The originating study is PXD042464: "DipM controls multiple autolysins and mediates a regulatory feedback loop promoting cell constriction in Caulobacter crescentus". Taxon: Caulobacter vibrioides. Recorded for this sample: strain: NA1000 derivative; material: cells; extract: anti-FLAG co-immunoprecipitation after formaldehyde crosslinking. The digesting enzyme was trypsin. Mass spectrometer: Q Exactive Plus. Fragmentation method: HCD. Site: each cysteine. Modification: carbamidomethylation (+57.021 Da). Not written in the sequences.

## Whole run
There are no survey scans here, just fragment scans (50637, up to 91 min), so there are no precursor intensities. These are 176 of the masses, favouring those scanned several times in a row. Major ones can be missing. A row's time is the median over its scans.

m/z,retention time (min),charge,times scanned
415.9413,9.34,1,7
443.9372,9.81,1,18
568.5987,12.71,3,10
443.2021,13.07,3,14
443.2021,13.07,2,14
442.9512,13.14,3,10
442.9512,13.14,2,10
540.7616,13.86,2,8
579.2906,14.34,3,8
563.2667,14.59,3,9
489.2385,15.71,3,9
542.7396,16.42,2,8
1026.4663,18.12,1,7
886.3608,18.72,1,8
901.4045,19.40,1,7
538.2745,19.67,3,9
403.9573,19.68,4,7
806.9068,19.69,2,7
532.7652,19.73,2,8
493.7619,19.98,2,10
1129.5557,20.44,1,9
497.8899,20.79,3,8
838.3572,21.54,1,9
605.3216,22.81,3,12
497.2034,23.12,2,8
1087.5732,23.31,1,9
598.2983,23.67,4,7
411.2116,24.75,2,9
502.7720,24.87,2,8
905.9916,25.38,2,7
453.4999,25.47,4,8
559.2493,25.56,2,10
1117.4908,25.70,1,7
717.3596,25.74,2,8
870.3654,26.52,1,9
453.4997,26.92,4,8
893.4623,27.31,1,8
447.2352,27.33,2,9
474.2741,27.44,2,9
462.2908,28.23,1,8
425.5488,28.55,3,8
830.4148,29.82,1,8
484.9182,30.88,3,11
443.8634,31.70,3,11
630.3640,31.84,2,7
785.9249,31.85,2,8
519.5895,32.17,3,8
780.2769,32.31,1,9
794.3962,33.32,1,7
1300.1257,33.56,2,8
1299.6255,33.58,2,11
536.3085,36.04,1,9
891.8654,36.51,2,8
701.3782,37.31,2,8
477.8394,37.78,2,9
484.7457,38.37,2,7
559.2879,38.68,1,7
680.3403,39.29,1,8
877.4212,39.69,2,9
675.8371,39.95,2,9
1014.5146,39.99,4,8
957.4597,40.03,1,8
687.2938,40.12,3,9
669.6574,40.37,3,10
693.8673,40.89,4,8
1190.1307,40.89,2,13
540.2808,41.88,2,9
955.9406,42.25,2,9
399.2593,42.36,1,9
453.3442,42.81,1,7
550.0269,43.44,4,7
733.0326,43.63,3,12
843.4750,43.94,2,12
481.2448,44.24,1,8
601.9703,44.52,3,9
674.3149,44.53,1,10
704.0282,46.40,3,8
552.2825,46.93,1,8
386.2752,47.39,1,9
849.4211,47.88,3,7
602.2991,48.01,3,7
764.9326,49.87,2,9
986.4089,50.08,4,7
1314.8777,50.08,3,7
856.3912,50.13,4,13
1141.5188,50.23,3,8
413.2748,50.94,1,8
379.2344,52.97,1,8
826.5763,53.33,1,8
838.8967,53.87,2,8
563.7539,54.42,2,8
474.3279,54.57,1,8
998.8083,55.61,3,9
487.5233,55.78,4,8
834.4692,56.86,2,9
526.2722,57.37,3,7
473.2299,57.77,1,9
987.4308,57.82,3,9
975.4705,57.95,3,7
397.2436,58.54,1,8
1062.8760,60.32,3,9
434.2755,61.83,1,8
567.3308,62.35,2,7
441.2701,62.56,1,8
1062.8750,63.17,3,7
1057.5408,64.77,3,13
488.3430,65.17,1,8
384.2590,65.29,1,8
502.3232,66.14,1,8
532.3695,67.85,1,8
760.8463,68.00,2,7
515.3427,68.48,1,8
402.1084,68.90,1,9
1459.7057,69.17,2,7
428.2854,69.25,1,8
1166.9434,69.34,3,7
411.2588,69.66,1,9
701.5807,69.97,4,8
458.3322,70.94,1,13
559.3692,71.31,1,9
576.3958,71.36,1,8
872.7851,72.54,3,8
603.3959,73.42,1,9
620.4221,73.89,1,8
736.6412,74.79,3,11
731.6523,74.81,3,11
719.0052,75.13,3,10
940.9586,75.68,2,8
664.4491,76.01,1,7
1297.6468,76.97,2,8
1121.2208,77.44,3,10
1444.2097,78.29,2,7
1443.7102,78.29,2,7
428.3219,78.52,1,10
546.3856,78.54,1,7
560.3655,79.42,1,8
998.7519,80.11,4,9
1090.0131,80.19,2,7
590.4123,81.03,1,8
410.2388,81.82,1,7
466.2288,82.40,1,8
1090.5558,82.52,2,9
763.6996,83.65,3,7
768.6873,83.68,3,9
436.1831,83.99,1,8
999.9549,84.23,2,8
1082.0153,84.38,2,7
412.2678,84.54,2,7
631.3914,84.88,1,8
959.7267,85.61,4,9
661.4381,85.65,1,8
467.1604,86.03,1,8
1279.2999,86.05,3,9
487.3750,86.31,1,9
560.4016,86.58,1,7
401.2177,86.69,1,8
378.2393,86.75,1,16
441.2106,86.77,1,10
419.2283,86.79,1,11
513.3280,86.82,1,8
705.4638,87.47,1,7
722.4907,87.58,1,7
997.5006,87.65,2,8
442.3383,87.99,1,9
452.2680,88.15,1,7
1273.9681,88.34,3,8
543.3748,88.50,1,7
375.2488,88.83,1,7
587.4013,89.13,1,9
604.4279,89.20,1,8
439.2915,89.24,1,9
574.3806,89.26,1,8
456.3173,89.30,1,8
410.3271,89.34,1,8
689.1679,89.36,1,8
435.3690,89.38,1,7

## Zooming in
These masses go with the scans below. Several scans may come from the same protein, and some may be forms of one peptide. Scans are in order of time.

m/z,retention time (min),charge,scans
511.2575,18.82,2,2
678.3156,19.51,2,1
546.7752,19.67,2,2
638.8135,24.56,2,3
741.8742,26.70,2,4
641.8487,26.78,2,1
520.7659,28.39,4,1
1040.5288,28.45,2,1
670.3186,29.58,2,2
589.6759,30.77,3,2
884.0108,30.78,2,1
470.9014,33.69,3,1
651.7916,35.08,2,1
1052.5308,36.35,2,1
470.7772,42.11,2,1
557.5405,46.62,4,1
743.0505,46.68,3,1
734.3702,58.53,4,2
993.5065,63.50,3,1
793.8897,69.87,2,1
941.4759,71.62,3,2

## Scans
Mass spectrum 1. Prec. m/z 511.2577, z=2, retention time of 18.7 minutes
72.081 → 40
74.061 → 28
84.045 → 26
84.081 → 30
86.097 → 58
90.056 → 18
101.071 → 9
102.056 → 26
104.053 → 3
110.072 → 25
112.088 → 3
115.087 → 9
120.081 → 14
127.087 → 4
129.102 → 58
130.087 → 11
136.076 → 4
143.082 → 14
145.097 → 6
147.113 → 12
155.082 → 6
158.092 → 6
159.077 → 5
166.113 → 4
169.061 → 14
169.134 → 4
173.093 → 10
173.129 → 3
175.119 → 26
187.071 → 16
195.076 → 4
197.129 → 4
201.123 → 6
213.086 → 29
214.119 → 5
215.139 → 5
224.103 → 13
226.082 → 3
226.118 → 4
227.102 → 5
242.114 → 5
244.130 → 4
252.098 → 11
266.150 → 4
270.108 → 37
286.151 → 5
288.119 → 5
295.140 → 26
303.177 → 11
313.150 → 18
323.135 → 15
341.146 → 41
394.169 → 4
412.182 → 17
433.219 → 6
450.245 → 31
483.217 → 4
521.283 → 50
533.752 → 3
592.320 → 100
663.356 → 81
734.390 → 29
Annotated peaks: y1 (175.119), y3 (303.177), y4 (450.245), y5 (521.283), y6 (592.320), y7 (663.356), y8 (734.390), b2 (187.071), b3 (288.119), y1-NH3 (158.092), y3-NH3 (286.151), y4-NH3 (433.219), b2-H2O (169.061), b3-H2O (270.108), b4-H2O (341.146), b5-H2O (412.182), b6-H2O (483.217), a1 (102.056), a2 (159.077), int. AA-CO (115.087), int. AA (143.082), int. TA-CO (145.097), int. TA-H2O (155.082), int. TA (173.093), int. AAA (214.119), int. TAA-H2O (226.118), int. TAA (244.130), imm(T) (74.061), imm(E-H2O) (84.045), imm(R-NH3) (112.088), imm(F) (120.081)
Top hit: EGTAAAAFGAR
Confidence: 0.99
Source protein: Acylamino-acid-releasing enzyme (CCNA_03355, A0A0H3CC42)

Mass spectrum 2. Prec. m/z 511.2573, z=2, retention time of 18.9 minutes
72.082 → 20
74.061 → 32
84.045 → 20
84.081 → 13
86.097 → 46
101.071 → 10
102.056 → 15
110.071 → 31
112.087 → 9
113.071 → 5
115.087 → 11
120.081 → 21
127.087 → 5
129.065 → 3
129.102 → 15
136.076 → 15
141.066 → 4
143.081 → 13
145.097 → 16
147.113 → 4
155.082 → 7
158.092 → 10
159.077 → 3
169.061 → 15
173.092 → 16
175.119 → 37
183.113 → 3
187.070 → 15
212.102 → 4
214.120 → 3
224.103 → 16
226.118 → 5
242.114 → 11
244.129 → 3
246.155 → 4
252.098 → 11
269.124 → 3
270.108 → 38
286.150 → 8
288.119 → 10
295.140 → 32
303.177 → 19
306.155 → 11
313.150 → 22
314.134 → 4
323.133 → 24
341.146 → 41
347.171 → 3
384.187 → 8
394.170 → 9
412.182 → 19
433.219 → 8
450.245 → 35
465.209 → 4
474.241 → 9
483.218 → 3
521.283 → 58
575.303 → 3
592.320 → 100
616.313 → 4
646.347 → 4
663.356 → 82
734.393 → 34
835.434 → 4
Same precursor as scan 1 and at about the same time. Shared peaks include scan 1's b3, y1, y3, y4, y5, y6, y7 and y8.
Annotated peaks: y1 (175.119), y2 (246.155), y3 (303.177), y4 (450.245), y5 (521.283), y6 (592.320), y7 (663.356), y8 (734.393), y9 (835.434), b2 (187.070), b3 (288.119), y1-NH3 (158.092), y3-NH3 (286.150), y4-NH3 (433.219), b2-H2O (169.061), b3-H2O (270.108), b4-H2O (341.146), b5-H2O (412.182), b6-H2O (483.218), a1 (102.056), a2 (159.077), int. GA-CO (101.071), int. AA-CO (115.087), int. GA (129.065), int. AA (143.081), int. TA-CO (145.097), int. TA-H2O (155.082), int. TA (173.092), int. AAA (214.120), int. TAA-H2O (226.118), int. TAA (244.129), int. AAFG (347.171), imm(T) (74.061), imm(E-H2O) (84.045), imm(R-NH3) (112.087), imm(F) (120.081)
Top hit: EGTAAAAFGAR
Confidence: 0.99
Source protein: Acylamino-acid-releasing enzyme (CCNA_03355, A0A0H3CC42)

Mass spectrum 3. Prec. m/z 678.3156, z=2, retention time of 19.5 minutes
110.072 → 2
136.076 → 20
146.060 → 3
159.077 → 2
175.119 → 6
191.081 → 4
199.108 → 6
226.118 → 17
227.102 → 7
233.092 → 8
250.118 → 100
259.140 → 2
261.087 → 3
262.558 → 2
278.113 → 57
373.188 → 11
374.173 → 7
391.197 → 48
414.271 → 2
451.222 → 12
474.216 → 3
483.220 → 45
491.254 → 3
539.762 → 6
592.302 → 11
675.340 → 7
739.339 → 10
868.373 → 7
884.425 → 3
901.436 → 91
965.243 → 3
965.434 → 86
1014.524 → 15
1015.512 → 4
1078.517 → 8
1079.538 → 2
Annotated peaks: y1 (175.119), y4 (491.254), y5 (592.302), y6 (739.339), y7 (868.373), y8 (965.434), y8²⁺ (483.220), y9 (1078.517), y9²⁺ (539.762), b2 (278.113), b3 (391.197), y2-NH3 (259.140), y6-CH4SO (675.340), y8-CH4SO (901.436), y8-CH4SO²⁺ (451.222), y8-H2O²⁺ (474.216), y9-CH4SO (1014.524), b2-NH3 (261.087), b3-H2O (373.188), b3-NH3 (374.173), a2 (250.118), int. PE-CO (199.108), int. PE (227.102), imm(Y) (136.076)
Top hit: NYLPEM(ox)TTNTR
Confidence: 0.99
Source protein: Acylamino-acid-releasing enzyme (CCNA_03355, A0A0H3CC42)

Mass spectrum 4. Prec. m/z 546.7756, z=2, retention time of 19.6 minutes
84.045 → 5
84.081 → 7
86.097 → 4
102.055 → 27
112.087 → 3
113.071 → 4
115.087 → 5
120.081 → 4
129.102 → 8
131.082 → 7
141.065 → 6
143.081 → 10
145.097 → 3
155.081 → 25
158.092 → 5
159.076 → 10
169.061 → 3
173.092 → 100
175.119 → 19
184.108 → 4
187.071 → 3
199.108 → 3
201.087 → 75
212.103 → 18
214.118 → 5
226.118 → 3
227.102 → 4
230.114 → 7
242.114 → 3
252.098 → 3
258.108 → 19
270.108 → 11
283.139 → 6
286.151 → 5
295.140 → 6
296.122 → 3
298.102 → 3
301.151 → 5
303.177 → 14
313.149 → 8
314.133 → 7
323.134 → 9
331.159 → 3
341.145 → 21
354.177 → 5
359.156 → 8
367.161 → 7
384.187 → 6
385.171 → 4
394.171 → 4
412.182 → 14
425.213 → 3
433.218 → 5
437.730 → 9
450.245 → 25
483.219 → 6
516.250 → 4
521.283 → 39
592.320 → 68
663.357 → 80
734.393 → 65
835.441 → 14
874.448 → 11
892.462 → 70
Compared with scan 1, this peptide measures about 71.04 Da heavier. The peaks in common include that scan's y1, y3, y4, y5, y6, y7 and y8. Shifted by that mass: scan 1's b2 to 258.108 (b3 here), b3 to 359.156 (b4 here).
Annotated peaks: y1 (175.119), y3 (303.177), y4 (450.245), y5 (521.283), y6 (592.320), y7 (663.357), y8 (734.393), y9 (835.441), y10 (892.462), b2 (201.087), b3 (258.108), b4 (359.156), y1-NH3 (158.092), y3-NH3 (286.151), y4-NH3 (433.218), y10-H2O (874.448), y10-H2O²⁺ (437.730), b4-H2O (341.145), b5-H2O (412.182), b6-H2O (483.219), a2 (173.092), a3 (230.114), a4 (331.159), int. AA-CO (115.087), int. GT-CO (131.082), int. GT-H2O (141.065), int. AA (143.081), int. GT (159.076), int. EG-H2O (169.061), int. EG (187.071), int. AAA (214.118), int. GTAA (301.151), imm(E-H2O) (84.045), imm(E) (102.055), imm(R-NH3) (112.087), imm(F) (120.081)
Top hit: AEGTAAAAFGAR
Confidence: 0.99
Source protein: Acylamino-acid-releasing enzyme (CCNA_03355, A0A0H3CC42)

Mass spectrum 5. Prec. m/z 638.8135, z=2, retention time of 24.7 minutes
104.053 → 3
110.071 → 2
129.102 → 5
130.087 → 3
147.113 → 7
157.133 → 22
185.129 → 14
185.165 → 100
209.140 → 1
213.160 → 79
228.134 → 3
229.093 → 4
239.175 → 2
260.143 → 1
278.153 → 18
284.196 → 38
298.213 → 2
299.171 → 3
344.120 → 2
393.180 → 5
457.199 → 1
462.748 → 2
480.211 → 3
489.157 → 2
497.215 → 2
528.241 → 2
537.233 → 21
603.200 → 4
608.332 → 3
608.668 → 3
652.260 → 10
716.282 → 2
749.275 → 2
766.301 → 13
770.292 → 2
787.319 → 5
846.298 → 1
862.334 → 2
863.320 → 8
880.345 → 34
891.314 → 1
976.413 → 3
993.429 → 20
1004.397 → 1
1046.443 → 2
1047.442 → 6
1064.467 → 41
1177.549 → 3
Annotated peaks: y1 (147.113), y2 (278.153), y3 (393.180), y4 (480.211), y5 (537.233), y6 (652.260), y7 (766.301), y8 (880.345), y9 (993.429), y9²⁺ (497.215), y10 (1064.467), y11 (1177.549), b2 (213.160), b3 (284.196), y1-H2O (129.102), y1-NH3 (130.087), y2-H2O (260.143), y7-NH3 (749.275), y8-H2O (862.334), y8-NH3 (863.320), y10-NH3 (1047.442), a2 (185.165), int. LA-CO (157.133), int. LA (185.129), int. LN (228.134), int. NN (229.093), int. LAL (298.213), int. ALN (299.171), int. NND (344.120), imm(M) (104.053)
Top hit: VLALNNDGSDMK
Confidence: 0.99
Source protein: Acylamino-acid-releasing enzyme (CCNA_03355, A0A0H3CC42)

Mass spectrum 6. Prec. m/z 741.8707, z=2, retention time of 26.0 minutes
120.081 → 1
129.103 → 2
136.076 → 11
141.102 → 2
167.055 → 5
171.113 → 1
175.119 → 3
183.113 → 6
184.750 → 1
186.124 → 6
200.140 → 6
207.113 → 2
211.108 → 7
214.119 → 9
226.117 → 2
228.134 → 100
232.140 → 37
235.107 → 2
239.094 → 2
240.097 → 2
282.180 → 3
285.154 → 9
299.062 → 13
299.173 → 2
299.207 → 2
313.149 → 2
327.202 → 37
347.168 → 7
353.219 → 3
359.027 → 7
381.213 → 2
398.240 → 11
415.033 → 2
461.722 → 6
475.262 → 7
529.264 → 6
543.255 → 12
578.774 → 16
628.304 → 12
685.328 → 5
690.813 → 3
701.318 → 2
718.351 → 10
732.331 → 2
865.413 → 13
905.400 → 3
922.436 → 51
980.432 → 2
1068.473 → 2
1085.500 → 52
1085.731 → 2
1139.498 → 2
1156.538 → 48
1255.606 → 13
Annotated peaks: y1 (175.119), y2 (232.140), y3 (347.168), y4 (475.262), y6 (718.351), y7 (865.413), y8 (922.436), y8²⁺ (461.722), y9 (1085.500), y9²⁺ (543.255), y10 (1156.538), y10²⁺ (578.774), y11 (1255.606), y11²⁺ (628.304), y12²⁺ (685.328), b2 (228.134), b3 (327.202), b4 (398.240), y6-NH3 (701.318), y9-NH3 (1068.473), b2-NH3 (211.108), b4-NH3 (381.213), a2 (200.140), a3 (299.207), int. VA (171.113), int. NV-CO (186.124), int. AY-CO (207.113), int. NV (214.119), int. AY (235.107), int. NVA (285.154), imm(F) (120.081), imm(Y) (136.076)
Top hit: LNVAYGFNEKDGR
Confidence: 0.99
Source protein: Acylamino-acid-releasing enzyme (CCNA_03355, A0A0H3CC42)

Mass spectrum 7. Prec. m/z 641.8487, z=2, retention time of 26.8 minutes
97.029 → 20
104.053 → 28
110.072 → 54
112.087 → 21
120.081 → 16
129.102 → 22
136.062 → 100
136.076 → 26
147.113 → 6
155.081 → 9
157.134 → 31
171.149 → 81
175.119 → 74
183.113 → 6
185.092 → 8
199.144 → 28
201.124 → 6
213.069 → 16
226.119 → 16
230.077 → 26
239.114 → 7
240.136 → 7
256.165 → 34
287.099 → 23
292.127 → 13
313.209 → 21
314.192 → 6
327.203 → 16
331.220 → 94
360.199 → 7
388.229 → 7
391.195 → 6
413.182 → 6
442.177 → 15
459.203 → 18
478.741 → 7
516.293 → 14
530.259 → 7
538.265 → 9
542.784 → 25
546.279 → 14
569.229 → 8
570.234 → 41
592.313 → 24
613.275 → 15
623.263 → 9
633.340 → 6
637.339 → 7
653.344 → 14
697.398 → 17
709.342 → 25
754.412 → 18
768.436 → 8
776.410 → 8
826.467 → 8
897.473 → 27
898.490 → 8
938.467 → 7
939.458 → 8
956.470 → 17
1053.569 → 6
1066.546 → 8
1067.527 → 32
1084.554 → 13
Annotated peaks: y1 (175.119), y2 (331.220), y9 (1084.554), y9²⁺ (542.784), y10²⁺ (592.313), b2 (199.144), b3 (256.165), b4 (327.203), b6 (637.339), y2-H2O (313.209), y2-NH3 (314.192), y6-NH3 (776.410), y7-NH3 (939.458), y9-H2O (1066.546), y9-NH3 (1067.527), b10-NH3²⁺ (546.279), a2 (171.149), parent-NH3²⁺ (633.340), int. VT-H2O (183.113), int. VT (201.124), int. GAY (292.127), int. VGAY (391.195), imm(R-NH3) (112.087), imm(F) (120.081), imm(Y) (136.076)
Top hit: VVGAYFVTDRR
Confidence: 0.99
Source protein: Acylamino-acid-releasing enzyme (CCNA_03355, A0A0H3CC42)

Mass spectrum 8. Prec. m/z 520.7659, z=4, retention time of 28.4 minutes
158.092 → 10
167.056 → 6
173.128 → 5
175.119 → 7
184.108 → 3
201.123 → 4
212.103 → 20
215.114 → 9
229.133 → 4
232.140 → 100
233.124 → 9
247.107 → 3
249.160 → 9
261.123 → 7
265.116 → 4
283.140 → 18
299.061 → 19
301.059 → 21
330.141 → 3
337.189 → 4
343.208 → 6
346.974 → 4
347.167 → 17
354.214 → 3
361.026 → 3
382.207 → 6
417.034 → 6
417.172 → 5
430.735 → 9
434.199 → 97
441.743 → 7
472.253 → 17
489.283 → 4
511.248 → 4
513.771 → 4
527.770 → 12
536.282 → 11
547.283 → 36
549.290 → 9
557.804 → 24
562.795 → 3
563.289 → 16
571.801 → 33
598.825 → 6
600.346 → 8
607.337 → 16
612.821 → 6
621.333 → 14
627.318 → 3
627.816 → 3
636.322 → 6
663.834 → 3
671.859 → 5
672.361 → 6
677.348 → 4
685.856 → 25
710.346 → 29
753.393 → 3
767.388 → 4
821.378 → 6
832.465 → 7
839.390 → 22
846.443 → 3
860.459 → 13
Annotated peaks: y1 (175.119), y2 (232.140), y3 (347.167), y4 (434.199), y5 (547.283), y6 (710.346), y7 (839.390), b3 (343.208), b4 (472.253), b5 (600.346), b7 (860.459), b7²⁺ (430.735), b9²⁺ (536.282), b10²⁺ (571.801), b11²⁺ (621.333), b12²⁺ (685.856), b13²⁺ (767.388), y1-NH3 (158.092), y2-NH3 (215.114), y3-NH3 (330.141), y4-NH3 (417.172), y7-H2O (821.378), b9-NH3²⁺ (527.770), b10-H2O²⁺ (562.795), b10-NH3²⁺ (563.289), b11-NH3²⁺ (612.821), b12-NH3²⁺ (677.348), a7 (832.465), int. IS-CO (173.128), int. PN-CO (184.108), int. IS (201.123), int. PN (212.103), int. PY (261.123), int. PNA (283.140), int. PNAV (382.207), int. PNAVE (511.248)
Top hit: RSVEKPYPNAVEYISDGR
Confidence: 0.99
Source protein: Acylamino-acid-releasing enzyme (CCNA_03355, A0A0H3CC42)

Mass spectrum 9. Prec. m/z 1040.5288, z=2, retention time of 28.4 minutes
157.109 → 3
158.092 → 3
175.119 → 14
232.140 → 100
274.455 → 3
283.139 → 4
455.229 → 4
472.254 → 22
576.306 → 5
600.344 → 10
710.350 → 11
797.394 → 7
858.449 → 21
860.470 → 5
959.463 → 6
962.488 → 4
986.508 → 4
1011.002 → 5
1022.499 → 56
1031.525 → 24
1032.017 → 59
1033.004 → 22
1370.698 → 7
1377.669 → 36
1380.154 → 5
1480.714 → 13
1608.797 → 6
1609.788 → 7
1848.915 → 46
The same neutral mass as scan 8, at another charge and at about the same time. Shared peaks include scan 8's b4, b5, b7, y1, y2 and y6.
Annotated peaks: y1 (175.119), y2 (232.140), y6 (710.350), y13 (1480.714), y14 (1608.797), y17²⁺ (962.488), b4 (472.254), b5 (600.344), b7 (860.470), b12 (1370.698), b16 (1848.915), y1-H2O (157.109), y1-NH3 (158.092), b4-NH3 (455.229), b15-H2O²⁺ (858.449), parent-H2O²⁺ (1031.525), parent-NH3²⁺ (1032.017), int. PNA (283.139), y14+i (1609.788)
Top hit: RSVEKPYPNAVEYISDGR
Confidence: 0.90
Source protein: Acylamino-acid-releasing enzyme (CCNA_03355, A0A0H3CC42)

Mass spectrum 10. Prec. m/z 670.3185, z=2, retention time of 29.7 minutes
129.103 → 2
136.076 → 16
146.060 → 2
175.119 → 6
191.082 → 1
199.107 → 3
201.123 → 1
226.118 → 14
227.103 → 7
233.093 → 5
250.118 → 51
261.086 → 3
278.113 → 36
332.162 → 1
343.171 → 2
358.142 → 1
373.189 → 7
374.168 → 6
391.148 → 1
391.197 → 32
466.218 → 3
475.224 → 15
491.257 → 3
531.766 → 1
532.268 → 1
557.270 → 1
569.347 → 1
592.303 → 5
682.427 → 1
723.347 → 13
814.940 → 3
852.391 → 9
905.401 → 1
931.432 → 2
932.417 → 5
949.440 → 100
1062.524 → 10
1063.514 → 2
Against scan 3, the neutral mass is about 15.99 Da lighter. The peaks in common include that scan's b2, b3, y1, y4 and y5. Shifted by that mass, divided by the ion's charge: that scan's y6 to 723.347, y7 to 852.391, y8 to 949.440, y8²⁺ to 475.224, y9 to 1062.524.
Annotated peaks: y1 (175.119), y4 (491.257), y5 (592.303), y6 (723.347), y7 (852.391), y8 (949.440), y8²⁺ (475.224), y9 (1062.524), y9²⁺ (531.766), b2 (278.113), b3 (391.197), y8-H2O (931.432), y8-H2O²⁺ (466.218), b2-NH3 (261.086), b3-H2O (373.189), b3-NH3 (374.168), b8-H2O (932.417), a2 (250.118), int. PE-CO (199.107), int. PE (227.103), int. PEM (358.142), imm(Y) (136.076), y9²⁺+i (532.268)
Top hit: NYLPEMTTNTR
Confidence: 0.99
Source protein: Acylamino-acid-releasing enzyme (CCNA_03355, A0A0H3CC42)

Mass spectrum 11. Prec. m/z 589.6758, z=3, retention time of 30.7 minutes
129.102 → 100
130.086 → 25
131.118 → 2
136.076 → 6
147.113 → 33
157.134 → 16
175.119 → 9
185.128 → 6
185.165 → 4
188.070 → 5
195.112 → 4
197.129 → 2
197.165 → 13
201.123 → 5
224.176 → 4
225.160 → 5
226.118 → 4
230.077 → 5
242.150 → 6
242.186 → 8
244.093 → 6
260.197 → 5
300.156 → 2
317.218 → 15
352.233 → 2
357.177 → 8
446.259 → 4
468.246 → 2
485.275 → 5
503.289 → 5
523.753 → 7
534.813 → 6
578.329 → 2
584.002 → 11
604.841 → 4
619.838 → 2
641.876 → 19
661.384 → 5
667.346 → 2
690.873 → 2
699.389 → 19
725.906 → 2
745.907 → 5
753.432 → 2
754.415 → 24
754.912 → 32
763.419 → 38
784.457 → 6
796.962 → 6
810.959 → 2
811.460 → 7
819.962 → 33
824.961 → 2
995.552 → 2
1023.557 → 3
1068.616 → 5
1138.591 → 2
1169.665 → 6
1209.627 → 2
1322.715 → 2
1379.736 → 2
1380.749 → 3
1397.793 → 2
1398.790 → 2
Annotated peaks: y1 (147.113), y2 (260.197), y3 (317.218), y4 (446.259), y7 (784.457), y10 (1068.616), y10²⁺ (534.813), y11 (1169.665), y12²⁺ (641.876), y13²⁺ (699.389), y14²⁺ (763.419), y15²⁺ (819.962), b2 (242.186), b4 (485.275), b11²⁺ (604.841), b12²⁺ (661.384), b13²⁺ (725.906), b14²⁺ (754.415), b15²⁺ (810.959), y1-H2O (129.102), y1-NH3 (130.086), y13-NH3 (1380.749), y13-NH3²⁺ (690.873), y14-NH3²⁺ (754.912), b2-H2O (224.176), b2-NH3 (225.160), b3-H2O (352.233), b4-NH3 (468.246), b14-NH3²⁺ (745.907), parent-NH3³⁺ (584.002), int. PQ (226.118), int. LQ (242.150), int. QD (244.093), int. LEG (300.156), int. LQD (357.177)
Top hit: KLQDLTGARPQLEGLK
Confidence: 0.99
Source protein: Acylamino-acid-releasing enzyme (CCNA_03355, A0A0H3CC42)

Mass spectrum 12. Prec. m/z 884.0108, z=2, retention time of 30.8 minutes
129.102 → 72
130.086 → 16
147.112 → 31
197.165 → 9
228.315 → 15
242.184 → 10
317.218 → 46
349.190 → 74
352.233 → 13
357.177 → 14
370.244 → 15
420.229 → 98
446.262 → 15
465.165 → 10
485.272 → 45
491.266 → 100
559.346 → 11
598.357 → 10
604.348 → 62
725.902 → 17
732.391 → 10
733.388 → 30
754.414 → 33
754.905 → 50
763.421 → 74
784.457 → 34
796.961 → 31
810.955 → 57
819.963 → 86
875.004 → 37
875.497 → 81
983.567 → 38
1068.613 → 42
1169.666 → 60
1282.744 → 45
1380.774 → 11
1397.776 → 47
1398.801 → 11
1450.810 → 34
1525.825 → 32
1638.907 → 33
Same neutral mass as scan 11, at another charge and at about the same time. The peaks in common include scan 11's y1, y3, y4, y7, y10, y11, y14²⁺ and y15²⁺.
Annotated peaks: y1 (147.112), y3 (317.218), y4 (446.262), y5 (559.346), y7 (784.457), y10 (1068.613), y11 (1169.666), y12 (1282.744), y13 (1397.776), y14 (1525.825), y14²⁺ (763.421), y15 (1638.907), y15²⁺ (819.963), b2 (242.184), b3 (370.244), b4 (485.272), b5 (598.357), b9 (983.567), b13 (1450.810), b13²⁺ (725.902), b14²⁺ (754.414), b15²⁺ (810.955), y1-H2O (129.102), y1-NH3 (130.086), y14-NH3²⁺ (754.905), b3-H2O (352.233), parent-H2O²⁺ (875.004), parent-NH3²⁺ (875.497), int. LQD (357.177)
Top hit: KLQDLTGARPQLEGLK
Confidence: 0.99
Source protein: Acylamino-acid-releasing enzyme (CCNA_03355, A0A0H3CC42)

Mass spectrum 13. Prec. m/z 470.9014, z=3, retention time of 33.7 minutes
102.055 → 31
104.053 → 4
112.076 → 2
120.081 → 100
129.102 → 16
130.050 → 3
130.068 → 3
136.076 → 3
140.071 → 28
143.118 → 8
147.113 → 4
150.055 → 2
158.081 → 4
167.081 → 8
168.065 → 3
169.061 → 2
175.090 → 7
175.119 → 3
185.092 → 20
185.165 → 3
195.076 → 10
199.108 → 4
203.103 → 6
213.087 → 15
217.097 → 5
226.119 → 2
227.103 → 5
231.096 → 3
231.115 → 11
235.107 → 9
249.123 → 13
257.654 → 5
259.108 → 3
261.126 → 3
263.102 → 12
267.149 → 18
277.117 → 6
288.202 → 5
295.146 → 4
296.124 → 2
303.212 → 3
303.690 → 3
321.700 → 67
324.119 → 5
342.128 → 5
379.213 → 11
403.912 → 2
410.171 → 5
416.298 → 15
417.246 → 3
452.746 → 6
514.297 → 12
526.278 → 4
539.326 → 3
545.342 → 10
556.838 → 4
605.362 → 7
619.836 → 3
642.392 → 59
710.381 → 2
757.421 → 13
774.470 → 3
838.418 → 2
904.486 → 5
Annotated peaks: y1 (147.113), y2 (303.212), y3 (416.298), y4 (545.342), y5 (642.392), y5²⁺ (321.700), y6 (757.421), y6²⁺ (379.213), y7 (904.486), y7²⁺ (452.746), y8²⁺ (526.278), b2 (231.096), y1-H2O (129.102), b2-H2O (213.087), b3-H2O (342.128), a1 (102.055), a2 (203.103), int. PE-CO (199.108), int. PE (227.103), int. FD-CO (235.107), int. EF-CO (249.123), int. EF-H2O (259.108), int. FD (263.102), int. FF-CO (267.149), int. EF (277.117), int. FF (295.146), int. FFD (410.171), imm(F) (120.081)
Top hit: ETEFFDPELRK
Confidence: 0.99
Source protein: Acylamino-acid-releasing enzyme (CCNA_03355, A0A0H3CC42)

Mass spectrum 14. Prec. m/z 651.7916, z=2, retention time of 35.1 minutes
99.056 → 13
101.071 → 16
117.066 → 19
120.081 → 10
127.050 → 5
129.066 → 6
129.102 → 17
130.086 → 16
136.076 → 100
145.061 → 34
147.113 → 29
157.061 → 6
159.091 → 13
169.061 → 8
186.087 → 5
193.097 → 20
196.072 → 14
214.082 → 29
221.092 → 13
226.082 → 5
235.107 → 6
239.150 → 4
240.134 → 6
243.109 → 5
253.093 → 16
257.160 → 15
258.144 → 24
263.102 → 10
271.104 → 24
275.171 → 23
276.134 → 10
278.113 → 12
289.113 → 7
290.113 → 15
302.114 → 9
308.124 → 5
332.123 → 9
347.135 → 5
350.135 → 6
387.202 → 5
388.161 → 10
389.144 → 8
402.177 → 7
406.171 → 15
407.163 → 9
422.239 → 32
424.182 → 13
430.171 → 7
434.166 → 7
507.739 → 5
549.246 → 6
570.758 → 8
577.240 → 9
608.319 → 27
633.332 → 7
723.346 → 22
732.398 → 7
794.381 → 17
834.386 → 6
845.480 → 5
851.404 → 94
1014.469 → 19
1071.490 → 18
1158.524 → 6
Annotated peaks: y1 (147.113), y2 (275.171), y3 (422.239), y4 (608.319), y5 (723.346), y6 (794.381), y7 (851.404), y8 (1014.469), y8²⁺ (507.739), y9 (1071.490), y10 (1158.524), b2 (145.061), b4 (289.113), y1-H2O (129.102), y1-NH3 (130.086), y2-H2O (257.160), y2-NH3 (258.144), y7-NH3 (834.386), y10-H2O²⁺ (570.758), b2-H2O (127.050), b3-H2O (214.082), b4-H2O (271.104), b5-H2O (434.166), a2 (117.066), int. GA (129.066), int. GY-CO (193.097), int. GY (221.092), int. FQ (276.134), int. GYG (278.113), int. SGY-H2O (290.113), int. DW (302.114), int. SGY (308.124), int. GADW (430.171), int. DWFQ (577.240), imm(Q) (101.071), imm(F) (120.081), imm(Y) (136.076), imm(W) (159.091)
Top hit: GSSGYGADWFQK
Confidence: 0.99
Source protein: Acylamino-acid-releasing enzyme (CCNA_03355, A0A0H3CC42)

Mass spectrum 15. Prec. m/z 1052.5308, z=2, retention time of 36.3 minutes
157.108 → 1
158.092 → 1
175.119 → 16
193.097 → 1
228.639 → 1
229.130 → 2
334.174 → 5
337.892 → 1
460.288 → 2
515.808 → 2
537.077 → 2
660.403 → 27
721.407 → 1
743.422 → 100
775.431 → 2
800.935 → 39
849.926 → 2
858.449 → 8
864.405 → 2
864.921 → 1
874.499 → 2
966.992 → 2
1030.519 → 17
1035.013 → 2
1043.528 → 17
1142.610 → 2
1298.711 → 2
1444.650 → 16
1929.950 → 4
Annotated peaks: y1 (175.119), y4 (460.288), y6 (660.403), y7 (775.431), y8 (874.499), y14²⁺ (743.422), y15²⁺ (800.935), y16²⁺ (858.449), b14 (1444.650), b19 (1929.950), y1-H2O (157.108), y1-NH3 (158.092), y2-NH3 (229.130), y10-NH3 (1142.610), y12-NH3 (1298.711), b17-H2O²⁺ (864.405), parent-H2O²⁺ (1043.528)
Top hit: TASEDDGLGVERVDTVTLAR
Confidence: 0.90
Source protein: Acylamino-acid-releasing enzyme (CCNA_03355, A0A0H3CC42)

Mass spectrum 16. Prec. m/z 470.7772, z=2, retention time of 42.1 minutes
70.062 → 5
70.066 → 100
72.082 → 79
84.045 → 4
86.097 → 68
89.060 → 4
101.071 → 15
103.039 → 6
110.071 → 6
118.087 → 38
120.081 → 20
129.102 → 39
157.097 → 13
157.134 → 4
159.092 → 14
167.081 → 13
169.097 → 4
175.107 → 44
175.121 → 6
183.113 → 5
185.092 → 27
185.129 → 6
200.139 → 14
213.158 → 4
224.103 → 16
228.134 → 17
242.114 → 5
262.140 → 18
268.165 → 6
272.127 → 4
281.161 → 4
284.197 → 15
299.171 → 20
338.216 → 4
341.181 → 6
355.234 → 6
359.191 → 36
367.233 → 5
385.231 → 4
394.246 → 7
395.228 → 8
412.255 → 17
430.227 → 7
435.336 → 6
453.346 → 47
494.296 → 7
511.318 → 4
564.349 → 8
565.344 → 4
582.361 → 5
Annotated peaks: y1 (118.087), y2 (175.107), y3 (262.140), y4 (359.191), y5 (430.227), b2 (228.134), b3 (299.171), b4 (412.255), b5 (511.318), b6 (582.361), y2-H2O (157.097), y4-H2O (341.181), b3-H2O (281.161), b4-H2O (394.246), b4-NH3 (395.228), b5-NH3 (494.296), b6-H2O (564.349), b6-NH3 (565.344), a1 (101.071), a2 (200.139), int. AL-CO (157.134), int. PS-H2O (167.081), int. AP (169.097), int. PS (185.092), int. AL (185.129), int. LV (213.158), int. PSG-H2O (224.103), int. PSG (242.114), int. VAP (268.165), int. VAL (284.197), int. ALVA (355.234), imm(P) (70.066), imm(V) (72.082), imm(Q-NH3) (84.045), imm(L/I) (86.097)
Top hit: QVALVAPSGV
Confidence: 0.99
Source protein: Acylamino-acid-releasing enzyme (CCNA_03355, A0A0H3CC42)

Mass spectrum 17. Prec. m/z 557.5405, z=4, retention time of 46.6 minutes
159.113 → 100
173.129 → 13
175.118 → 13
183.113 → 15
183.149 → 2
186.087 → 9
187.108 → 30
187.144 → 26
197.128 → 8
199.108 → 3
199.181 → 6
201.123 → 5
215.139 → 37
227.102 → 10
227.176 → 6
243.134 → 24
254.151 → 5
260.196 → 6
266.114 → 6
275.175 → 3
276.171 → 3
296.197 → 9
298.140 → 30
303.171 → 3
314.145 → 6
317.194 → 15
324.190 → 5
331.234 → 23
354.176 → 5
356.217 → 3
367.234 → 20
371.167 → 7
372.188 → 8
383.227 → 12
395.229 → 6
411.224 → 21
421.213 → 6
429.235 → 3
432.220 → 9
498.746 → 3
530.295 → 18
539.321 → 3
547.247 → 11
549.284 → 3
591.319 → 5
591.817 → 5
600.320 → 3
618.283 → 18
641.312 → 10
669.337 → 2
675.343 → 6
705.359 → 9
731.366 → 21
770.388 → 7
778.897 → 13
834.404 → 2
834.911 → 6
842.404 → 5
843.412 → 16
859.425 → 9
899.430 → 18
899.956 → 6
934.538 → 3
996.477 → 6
Annotated peaks: y1 (175.118), y3 (317.194), y4 (432.220), y5 (547.247), y6 (618.283), y7 (731.366), y8 (859.425), y9 (996.477), y9²⁺ (498.746), y12²⁺ (641.312), y13²⁺ (705.359), y14²⁺ (778.897), y15²⁺ (843.412), y16²⁺ (899.956), b2 (187.108), b4 (429.235), y8-NH3 (842.404), y8-H2O²⁺ (421.213), y14-NH3²⁺ (770.388), y15-H2O²⁺ (834.404), y15-NH3²⁺ (834.911), b3-H2O (298.140), b4-H2O (411.224), a2 (159.113), int. LI-CO (199.181), int. EL-CO (215.139), int. LI (227.176), int. EL (243.134), int. FK (276.171), int. ELI (356.217)
Top hit: SVELIEFKGLDHQLADDAAR
Confidence: 0.99
Source protein: Acylamino-acid-releasing enzyme (CCNA_03355, A0A0H3CC42)

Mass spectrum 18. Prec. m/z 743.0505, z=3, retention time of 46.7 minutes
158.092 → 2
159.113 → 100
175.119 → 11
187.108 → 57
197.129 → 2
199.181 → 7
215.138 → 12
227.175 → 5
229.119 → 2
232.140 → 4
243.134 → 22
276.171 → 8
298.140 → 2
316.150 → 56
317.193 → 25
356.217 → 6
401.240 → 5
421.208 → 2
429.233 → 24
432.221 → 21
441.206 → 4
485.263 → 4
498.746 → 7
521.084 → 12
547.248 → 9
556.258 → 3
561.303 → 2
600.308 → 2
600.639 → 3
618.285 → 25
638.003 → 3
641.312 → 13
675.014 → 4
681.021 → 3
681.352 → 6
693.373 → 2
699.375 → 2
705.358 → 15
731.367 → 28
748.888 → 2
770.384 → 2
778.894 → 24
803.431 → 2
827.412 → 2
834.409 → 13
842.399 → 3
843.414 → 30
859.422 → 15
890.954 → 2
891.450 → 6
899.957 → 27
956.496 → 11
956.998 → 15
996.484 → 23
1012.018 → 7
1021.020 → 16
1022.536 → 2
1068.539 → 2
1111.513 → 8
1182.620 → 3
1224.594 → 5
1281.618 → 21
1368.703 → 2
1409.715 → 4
Same neutral mass as scan 17, at another charge and at about the same time. Recurring here: scan 17's y8, y9, y9²⁺, y12²⁺, y13²⁺, y14²⁺, y15²⁺ and y16²⁺.
Annotated peaks: y1 (175.119), y3 (317.193), y4 (432.221), y5 (547.248), y6 (618.285), y7 (731.367), y8 (859.422), y9 (996.484), y9²⁺ (498.746), y10 (1111.513), y10²⁺ (556.258), y11 (1224.594), y12 (1281.618), y12²⁺ (641.312), y13 (1409.715), y13²⁺ (705.358), y14²⁺ (778.894), y15²⁺ (843.414), y16²⁺ (899.957), y17²⁺ (956.496), y17³⁺ (638.003), y18²⁺ (1021.020), b2 (187.108), b3 (316.150), b4 (429.233), b12 (1368.703), b13²⁺ (748.888), y1-NH3 (158.092), y8-NH3 (842.399), y8-H2O²⁺ (421.208), y14-NH3²⁺ (770.384), y15-H2O²⁺ (834.409), y16-H2O²⁺ (890.954), y16-NH3²⁺ (891.450), y18-H2O²⁺ (1012.018), b3-H2O (298.140), a2 (159.113), a4 (401.240), int. LI-CO (199.181), int. EL-CO (215.138), int. LI (227.175), int. VE (229.119), int. EL (243.134), int. FK (276.171), int. ELI (356.217), int. ELIE (485.263), y17²⁺+i (956.998)
Top hit: SVELIEFKGLDHQLADDAAR
Confidence: 0.99
Source protein: Acylamino-acid-releasing enzyme (CCNA_03355, A0A0H3CC42)

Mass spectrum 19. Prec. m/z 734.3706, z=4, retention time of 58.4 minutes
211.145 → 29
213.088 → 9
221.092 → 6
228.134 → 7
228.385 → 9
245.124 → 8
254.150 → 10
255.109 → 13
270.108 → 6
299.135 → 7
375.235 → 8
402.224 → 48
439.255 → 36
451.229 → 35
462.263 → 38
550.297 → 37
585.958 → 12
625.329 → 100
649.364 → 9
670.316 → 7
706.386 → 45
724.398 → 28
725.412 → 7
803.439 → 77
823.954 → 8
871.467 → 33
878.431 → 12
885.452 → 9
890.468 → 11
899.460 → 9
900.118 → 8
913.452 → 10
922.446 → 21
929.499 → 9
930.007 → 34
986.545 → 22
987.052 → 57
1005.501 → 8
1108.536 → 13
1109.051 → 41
Annotated peaks: nothing assigned
Top hit: not identified

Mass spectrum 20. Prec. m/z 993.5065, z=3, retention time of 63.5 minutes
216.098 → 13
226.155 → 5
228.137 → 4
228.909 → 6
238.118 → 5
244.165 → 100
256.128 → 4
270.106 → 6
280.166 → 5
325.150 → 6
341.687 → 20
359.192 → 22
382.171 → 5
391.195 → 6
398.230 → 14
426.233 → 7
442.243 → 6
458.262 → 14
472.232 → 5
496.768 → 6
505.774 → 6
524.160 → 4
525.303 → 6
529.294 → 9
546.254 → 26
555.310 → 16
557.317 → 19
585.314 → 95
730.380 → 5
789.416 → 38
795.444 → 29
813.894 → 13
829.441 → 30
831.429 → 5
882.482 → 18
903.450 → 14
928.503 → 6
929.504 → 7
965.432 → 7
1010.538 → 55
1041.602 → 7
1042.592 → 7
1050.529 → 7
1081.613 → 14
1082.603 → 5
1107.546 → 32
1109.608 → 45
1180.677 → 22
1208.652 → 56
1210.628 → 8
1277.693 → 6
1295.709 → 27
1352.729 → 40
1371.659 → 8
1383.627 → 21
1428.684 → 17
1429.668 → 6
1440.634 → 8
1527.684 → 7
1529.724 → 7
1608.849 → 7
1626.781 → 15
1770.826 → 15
Annotated peaks: y2 (244.165), y3 (359.192), y4 (458.262), y5 (529.294), y7 (789.416), y8 (903.450), y9 (1050.529), y10 (1107.546), y12 (1371.659), y13 (1428.684), y14 (1529.724), y15 (1626.781), y15²⁺ (813.894), y17 (1770.826), b3 (472.232), b4 (585.314), b5²⁺ (341.687), b6 (795.444), b6²⁺ (398.230), b7 (882.482), b8 (1010.538), b8²⁺ (505.774), b9 (1109.608), b9²⁺ (555.310), b11 (1295.709), b12 (1352.729), y2-H2O (226.155), b8-H2O²⁺ (496.768), b11-H2O (1277.693), a4 (557.317), a9 (1081.613), int. SQ (216.098), int. GPT-H2O (238.118), int. GPT (256.128), int. PLSQ (426.233), int. PLSQV (525.303), int. PYAVD (546.254)
Top hit: REWLPLSQVVSGPTGYTGFNPYAVDPK
Confidence: 0.99
Source protein: Acylamino-acid-releasing enzyme (CCNA_03355, A0A0H3CC42)

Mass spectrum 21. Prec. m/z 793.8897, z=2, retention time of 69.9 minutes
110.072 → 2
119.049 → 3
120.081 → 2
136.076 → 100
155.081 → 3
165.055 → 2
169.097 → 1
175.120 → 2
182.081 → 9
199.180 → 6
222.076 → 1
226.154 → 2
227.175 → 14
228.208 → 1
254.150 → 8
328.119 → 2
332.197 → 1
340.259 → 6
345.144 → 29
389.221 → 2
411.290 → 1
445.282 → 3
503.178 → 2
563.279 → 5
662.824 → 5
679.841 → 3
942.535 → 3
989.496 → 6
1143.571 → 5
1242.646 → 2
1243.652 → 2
Annotated peaks: y1 (182.081), y2 (345.144), b2 (227.175), b3 (340.259), b10 (989.496), b12 (1143.571), b13 (1242.646), a2 (199.180), int. PG (155.081), int. PGV (254.150), int. LFA (332.197), int. LFAG (389.221), int. LLFA (445.282), imm(F) (120.081), imm(Y) (136.076), b13+i (1243.652)
Top hit: LLLFAGGDSDPGVYY
Confidence: 0.90
Source protein: Acylamino-acid-releasing enzyme (CCNA_03355, A0A0H3CC42)

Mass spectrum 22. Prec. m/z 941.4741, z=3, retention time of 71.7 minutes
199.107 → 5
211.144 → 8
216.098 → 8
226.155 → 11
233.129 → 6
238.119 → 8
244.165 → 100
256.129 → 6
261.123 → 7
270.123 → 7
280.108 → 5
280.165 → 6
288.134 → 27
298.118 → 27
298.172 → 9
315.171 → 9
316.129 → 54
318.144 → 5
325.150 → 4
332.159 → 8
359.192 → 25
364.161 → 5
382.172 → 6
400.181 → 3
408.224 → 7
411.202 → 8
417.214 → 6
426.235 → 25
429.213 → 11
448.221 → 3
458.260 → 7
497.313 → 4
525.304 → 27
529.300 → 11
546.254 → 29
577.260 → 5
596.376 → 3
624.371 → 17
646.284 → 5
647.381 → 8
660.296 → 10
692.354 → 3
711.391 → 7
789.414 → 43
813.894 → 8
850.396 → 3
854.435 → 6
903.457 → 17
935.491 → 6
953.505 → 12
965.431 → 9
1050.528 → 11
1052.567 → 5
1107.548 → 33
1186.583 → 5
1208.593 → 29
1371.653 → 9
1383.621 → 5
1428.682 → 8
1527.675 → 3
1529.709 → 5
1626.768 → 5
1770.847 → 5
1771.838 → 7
Against scan 20, this peptide measures about 156.10 Da lighter. The peaks in common include that scan's y9, y10, y12, y13, y14, y15, y15²⁺ and y17. Shifted by that mass: scan 20's b3 to 316.129 (b2 here), b4 to 429.213 (b3 here), b8 to 854.435 (b7 here), b9 to 953.505 (b8 here).
Annotated peaks: y2 (244.165), y3 (359.192), y4 (458.260), y5 (529.300), y6 (692.354), y7 (789.414), y8 (903.457), y9 (1050.528), y10 (1107.548), y11 (1208.593), y12 (1371.653), y13 (1428.682), y14 (1529.709), y15 (1626.768), y15²⁺ (813.894), y17 (1770.847), b2 (316.129), b3 (429.213), b7 (854.435), b8 (953.505), b9 (1052.567), y2-H2O (226.155), b2-H2O (298.118), b3-H2O (411.202), b8-H2O (935.491), a2 (288.134), int. PT (199.107), int. LP (211.144), int. SQ (216.098), int. PY-CO (233.129), int. GPT-H2O (238.119), int. GPT (256.129), int. PY (261.123), int. PYA (332.159), int. PLSQ (426.235), int. PLSQV (525.304), int. PYAVD (546.254), int. PTGYTG (577.260), int. PLSQVV (624.371), y17+i (1771.838)
Top hit: EWLPLSQVVSGPTGYTGFNPYAVDPK
Confidence: 0.99
Source protein: Acylamino-acid-releasing enzyme (CCNA_03355, A0A0H3CC42)

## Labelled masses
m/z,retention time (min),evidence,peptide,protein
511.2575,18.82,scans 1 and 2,EGTAAAAFGAR,Acylamino-acid-releasing enzyme (A0A0H3CC42)
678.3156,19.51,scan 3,NYLPEM(ox)TTNTR,Acylamino-acid-releasing enzyme (A0A0H3CC42)
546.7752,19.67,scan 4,AEGTAAAAFGAR,Acylamino-acid-releasing enzyme (A0A0H3CC42)
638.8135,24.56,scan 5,VLALNNDGSDMK,Acylamino-acid-releasing enzyme (A0A0H3CC42)
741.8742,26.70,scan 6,LNVAYGFNEKDGR,Acylamino-acid-releasing enzyme (A0A0H3CC42)
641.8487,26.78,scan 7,VVGAYFVTDRR,Acylamino-acid-releasing enzyme (A0A0H3CC42)
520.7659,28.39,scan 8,RSVEKPYPNAVEYISDGR,Acylamino-acid-releasing enzyme (A0A0H3CC42)
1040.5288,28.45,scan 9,RSVEKPYPNAVEYISDGR,Acylamino-acid-releasing enzyme (A0A0H3CC42)
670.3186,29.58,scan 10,NYLPEMTTNTR,Acylamino-acid-releasing enzyme (A0A0H3CC42)
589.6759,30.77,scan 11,KLQDLTGARPQLEGLK,Acylamino-acid-releasing enzyme (A0A0H3CC42)
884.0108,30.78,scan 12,KLQDLTGARPQLEGLK,Acylamino-acid-releasing enzyme (A0A0H3CC42)
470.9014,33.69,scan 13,ETEFFDPELRK,Acylamino-acid-releasing enzyme (A0A0H3CC42)
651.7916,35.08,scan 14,GSSGYGADWFQK,Acylamino-acid-releasing enzyme (A0A0H3CC42)
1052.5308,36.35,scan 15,TASEDDGLGVERVDTVTLAR,Acylamino-acid-releasing enzyme (A0A0H3CC42)
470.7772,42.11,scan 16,QVALVAPSGV,Acylamino-acid-releasing enzyme (A0A0H3CC42)
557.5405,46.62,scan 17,SVELIEFKGLDHQLADDAAR,Acylamino-acid-releasing enzyme (A0A0H3CC42)
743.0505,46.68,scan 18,SVELIEFKGLDHQLADDAAR,Acylamino-acid-releasing enzyme (A0A0H3CC42)
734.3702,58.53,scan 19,unknown,-
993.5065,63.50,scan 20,REWLPLSQVVSGPTGYTGFNPYAVDPK,Acylamino-acid-releasing enzyme (A0A0H3CC42)
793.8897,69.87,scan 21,LLLFAGGDSDPGVYY,Acylamino-acid-releasing enzyme (A0A0H3CC42)
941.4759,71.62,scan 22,EWLPLSQVVSGPTGYTGFNPYAVDPK,Acylamino-acid-releasing enzyme (A0A0H3CC42)

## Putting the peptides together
- Scans 1, 2, 3, 4, 5, 6, 7, 8, 9, 10, 11, 12, 13, 14, 15, 16, 17, 18, 20, 21 and 22: 16 peptides of Acylamino-acid-releasing enzyme (CCNA_03355, A0A0H3CC42). These scans cover residues 25-36, 50-59, 118-129, 166-214, 246-285, 322-343, 369-383, 391-406, 477-488 and 625-644 of its 661 residues.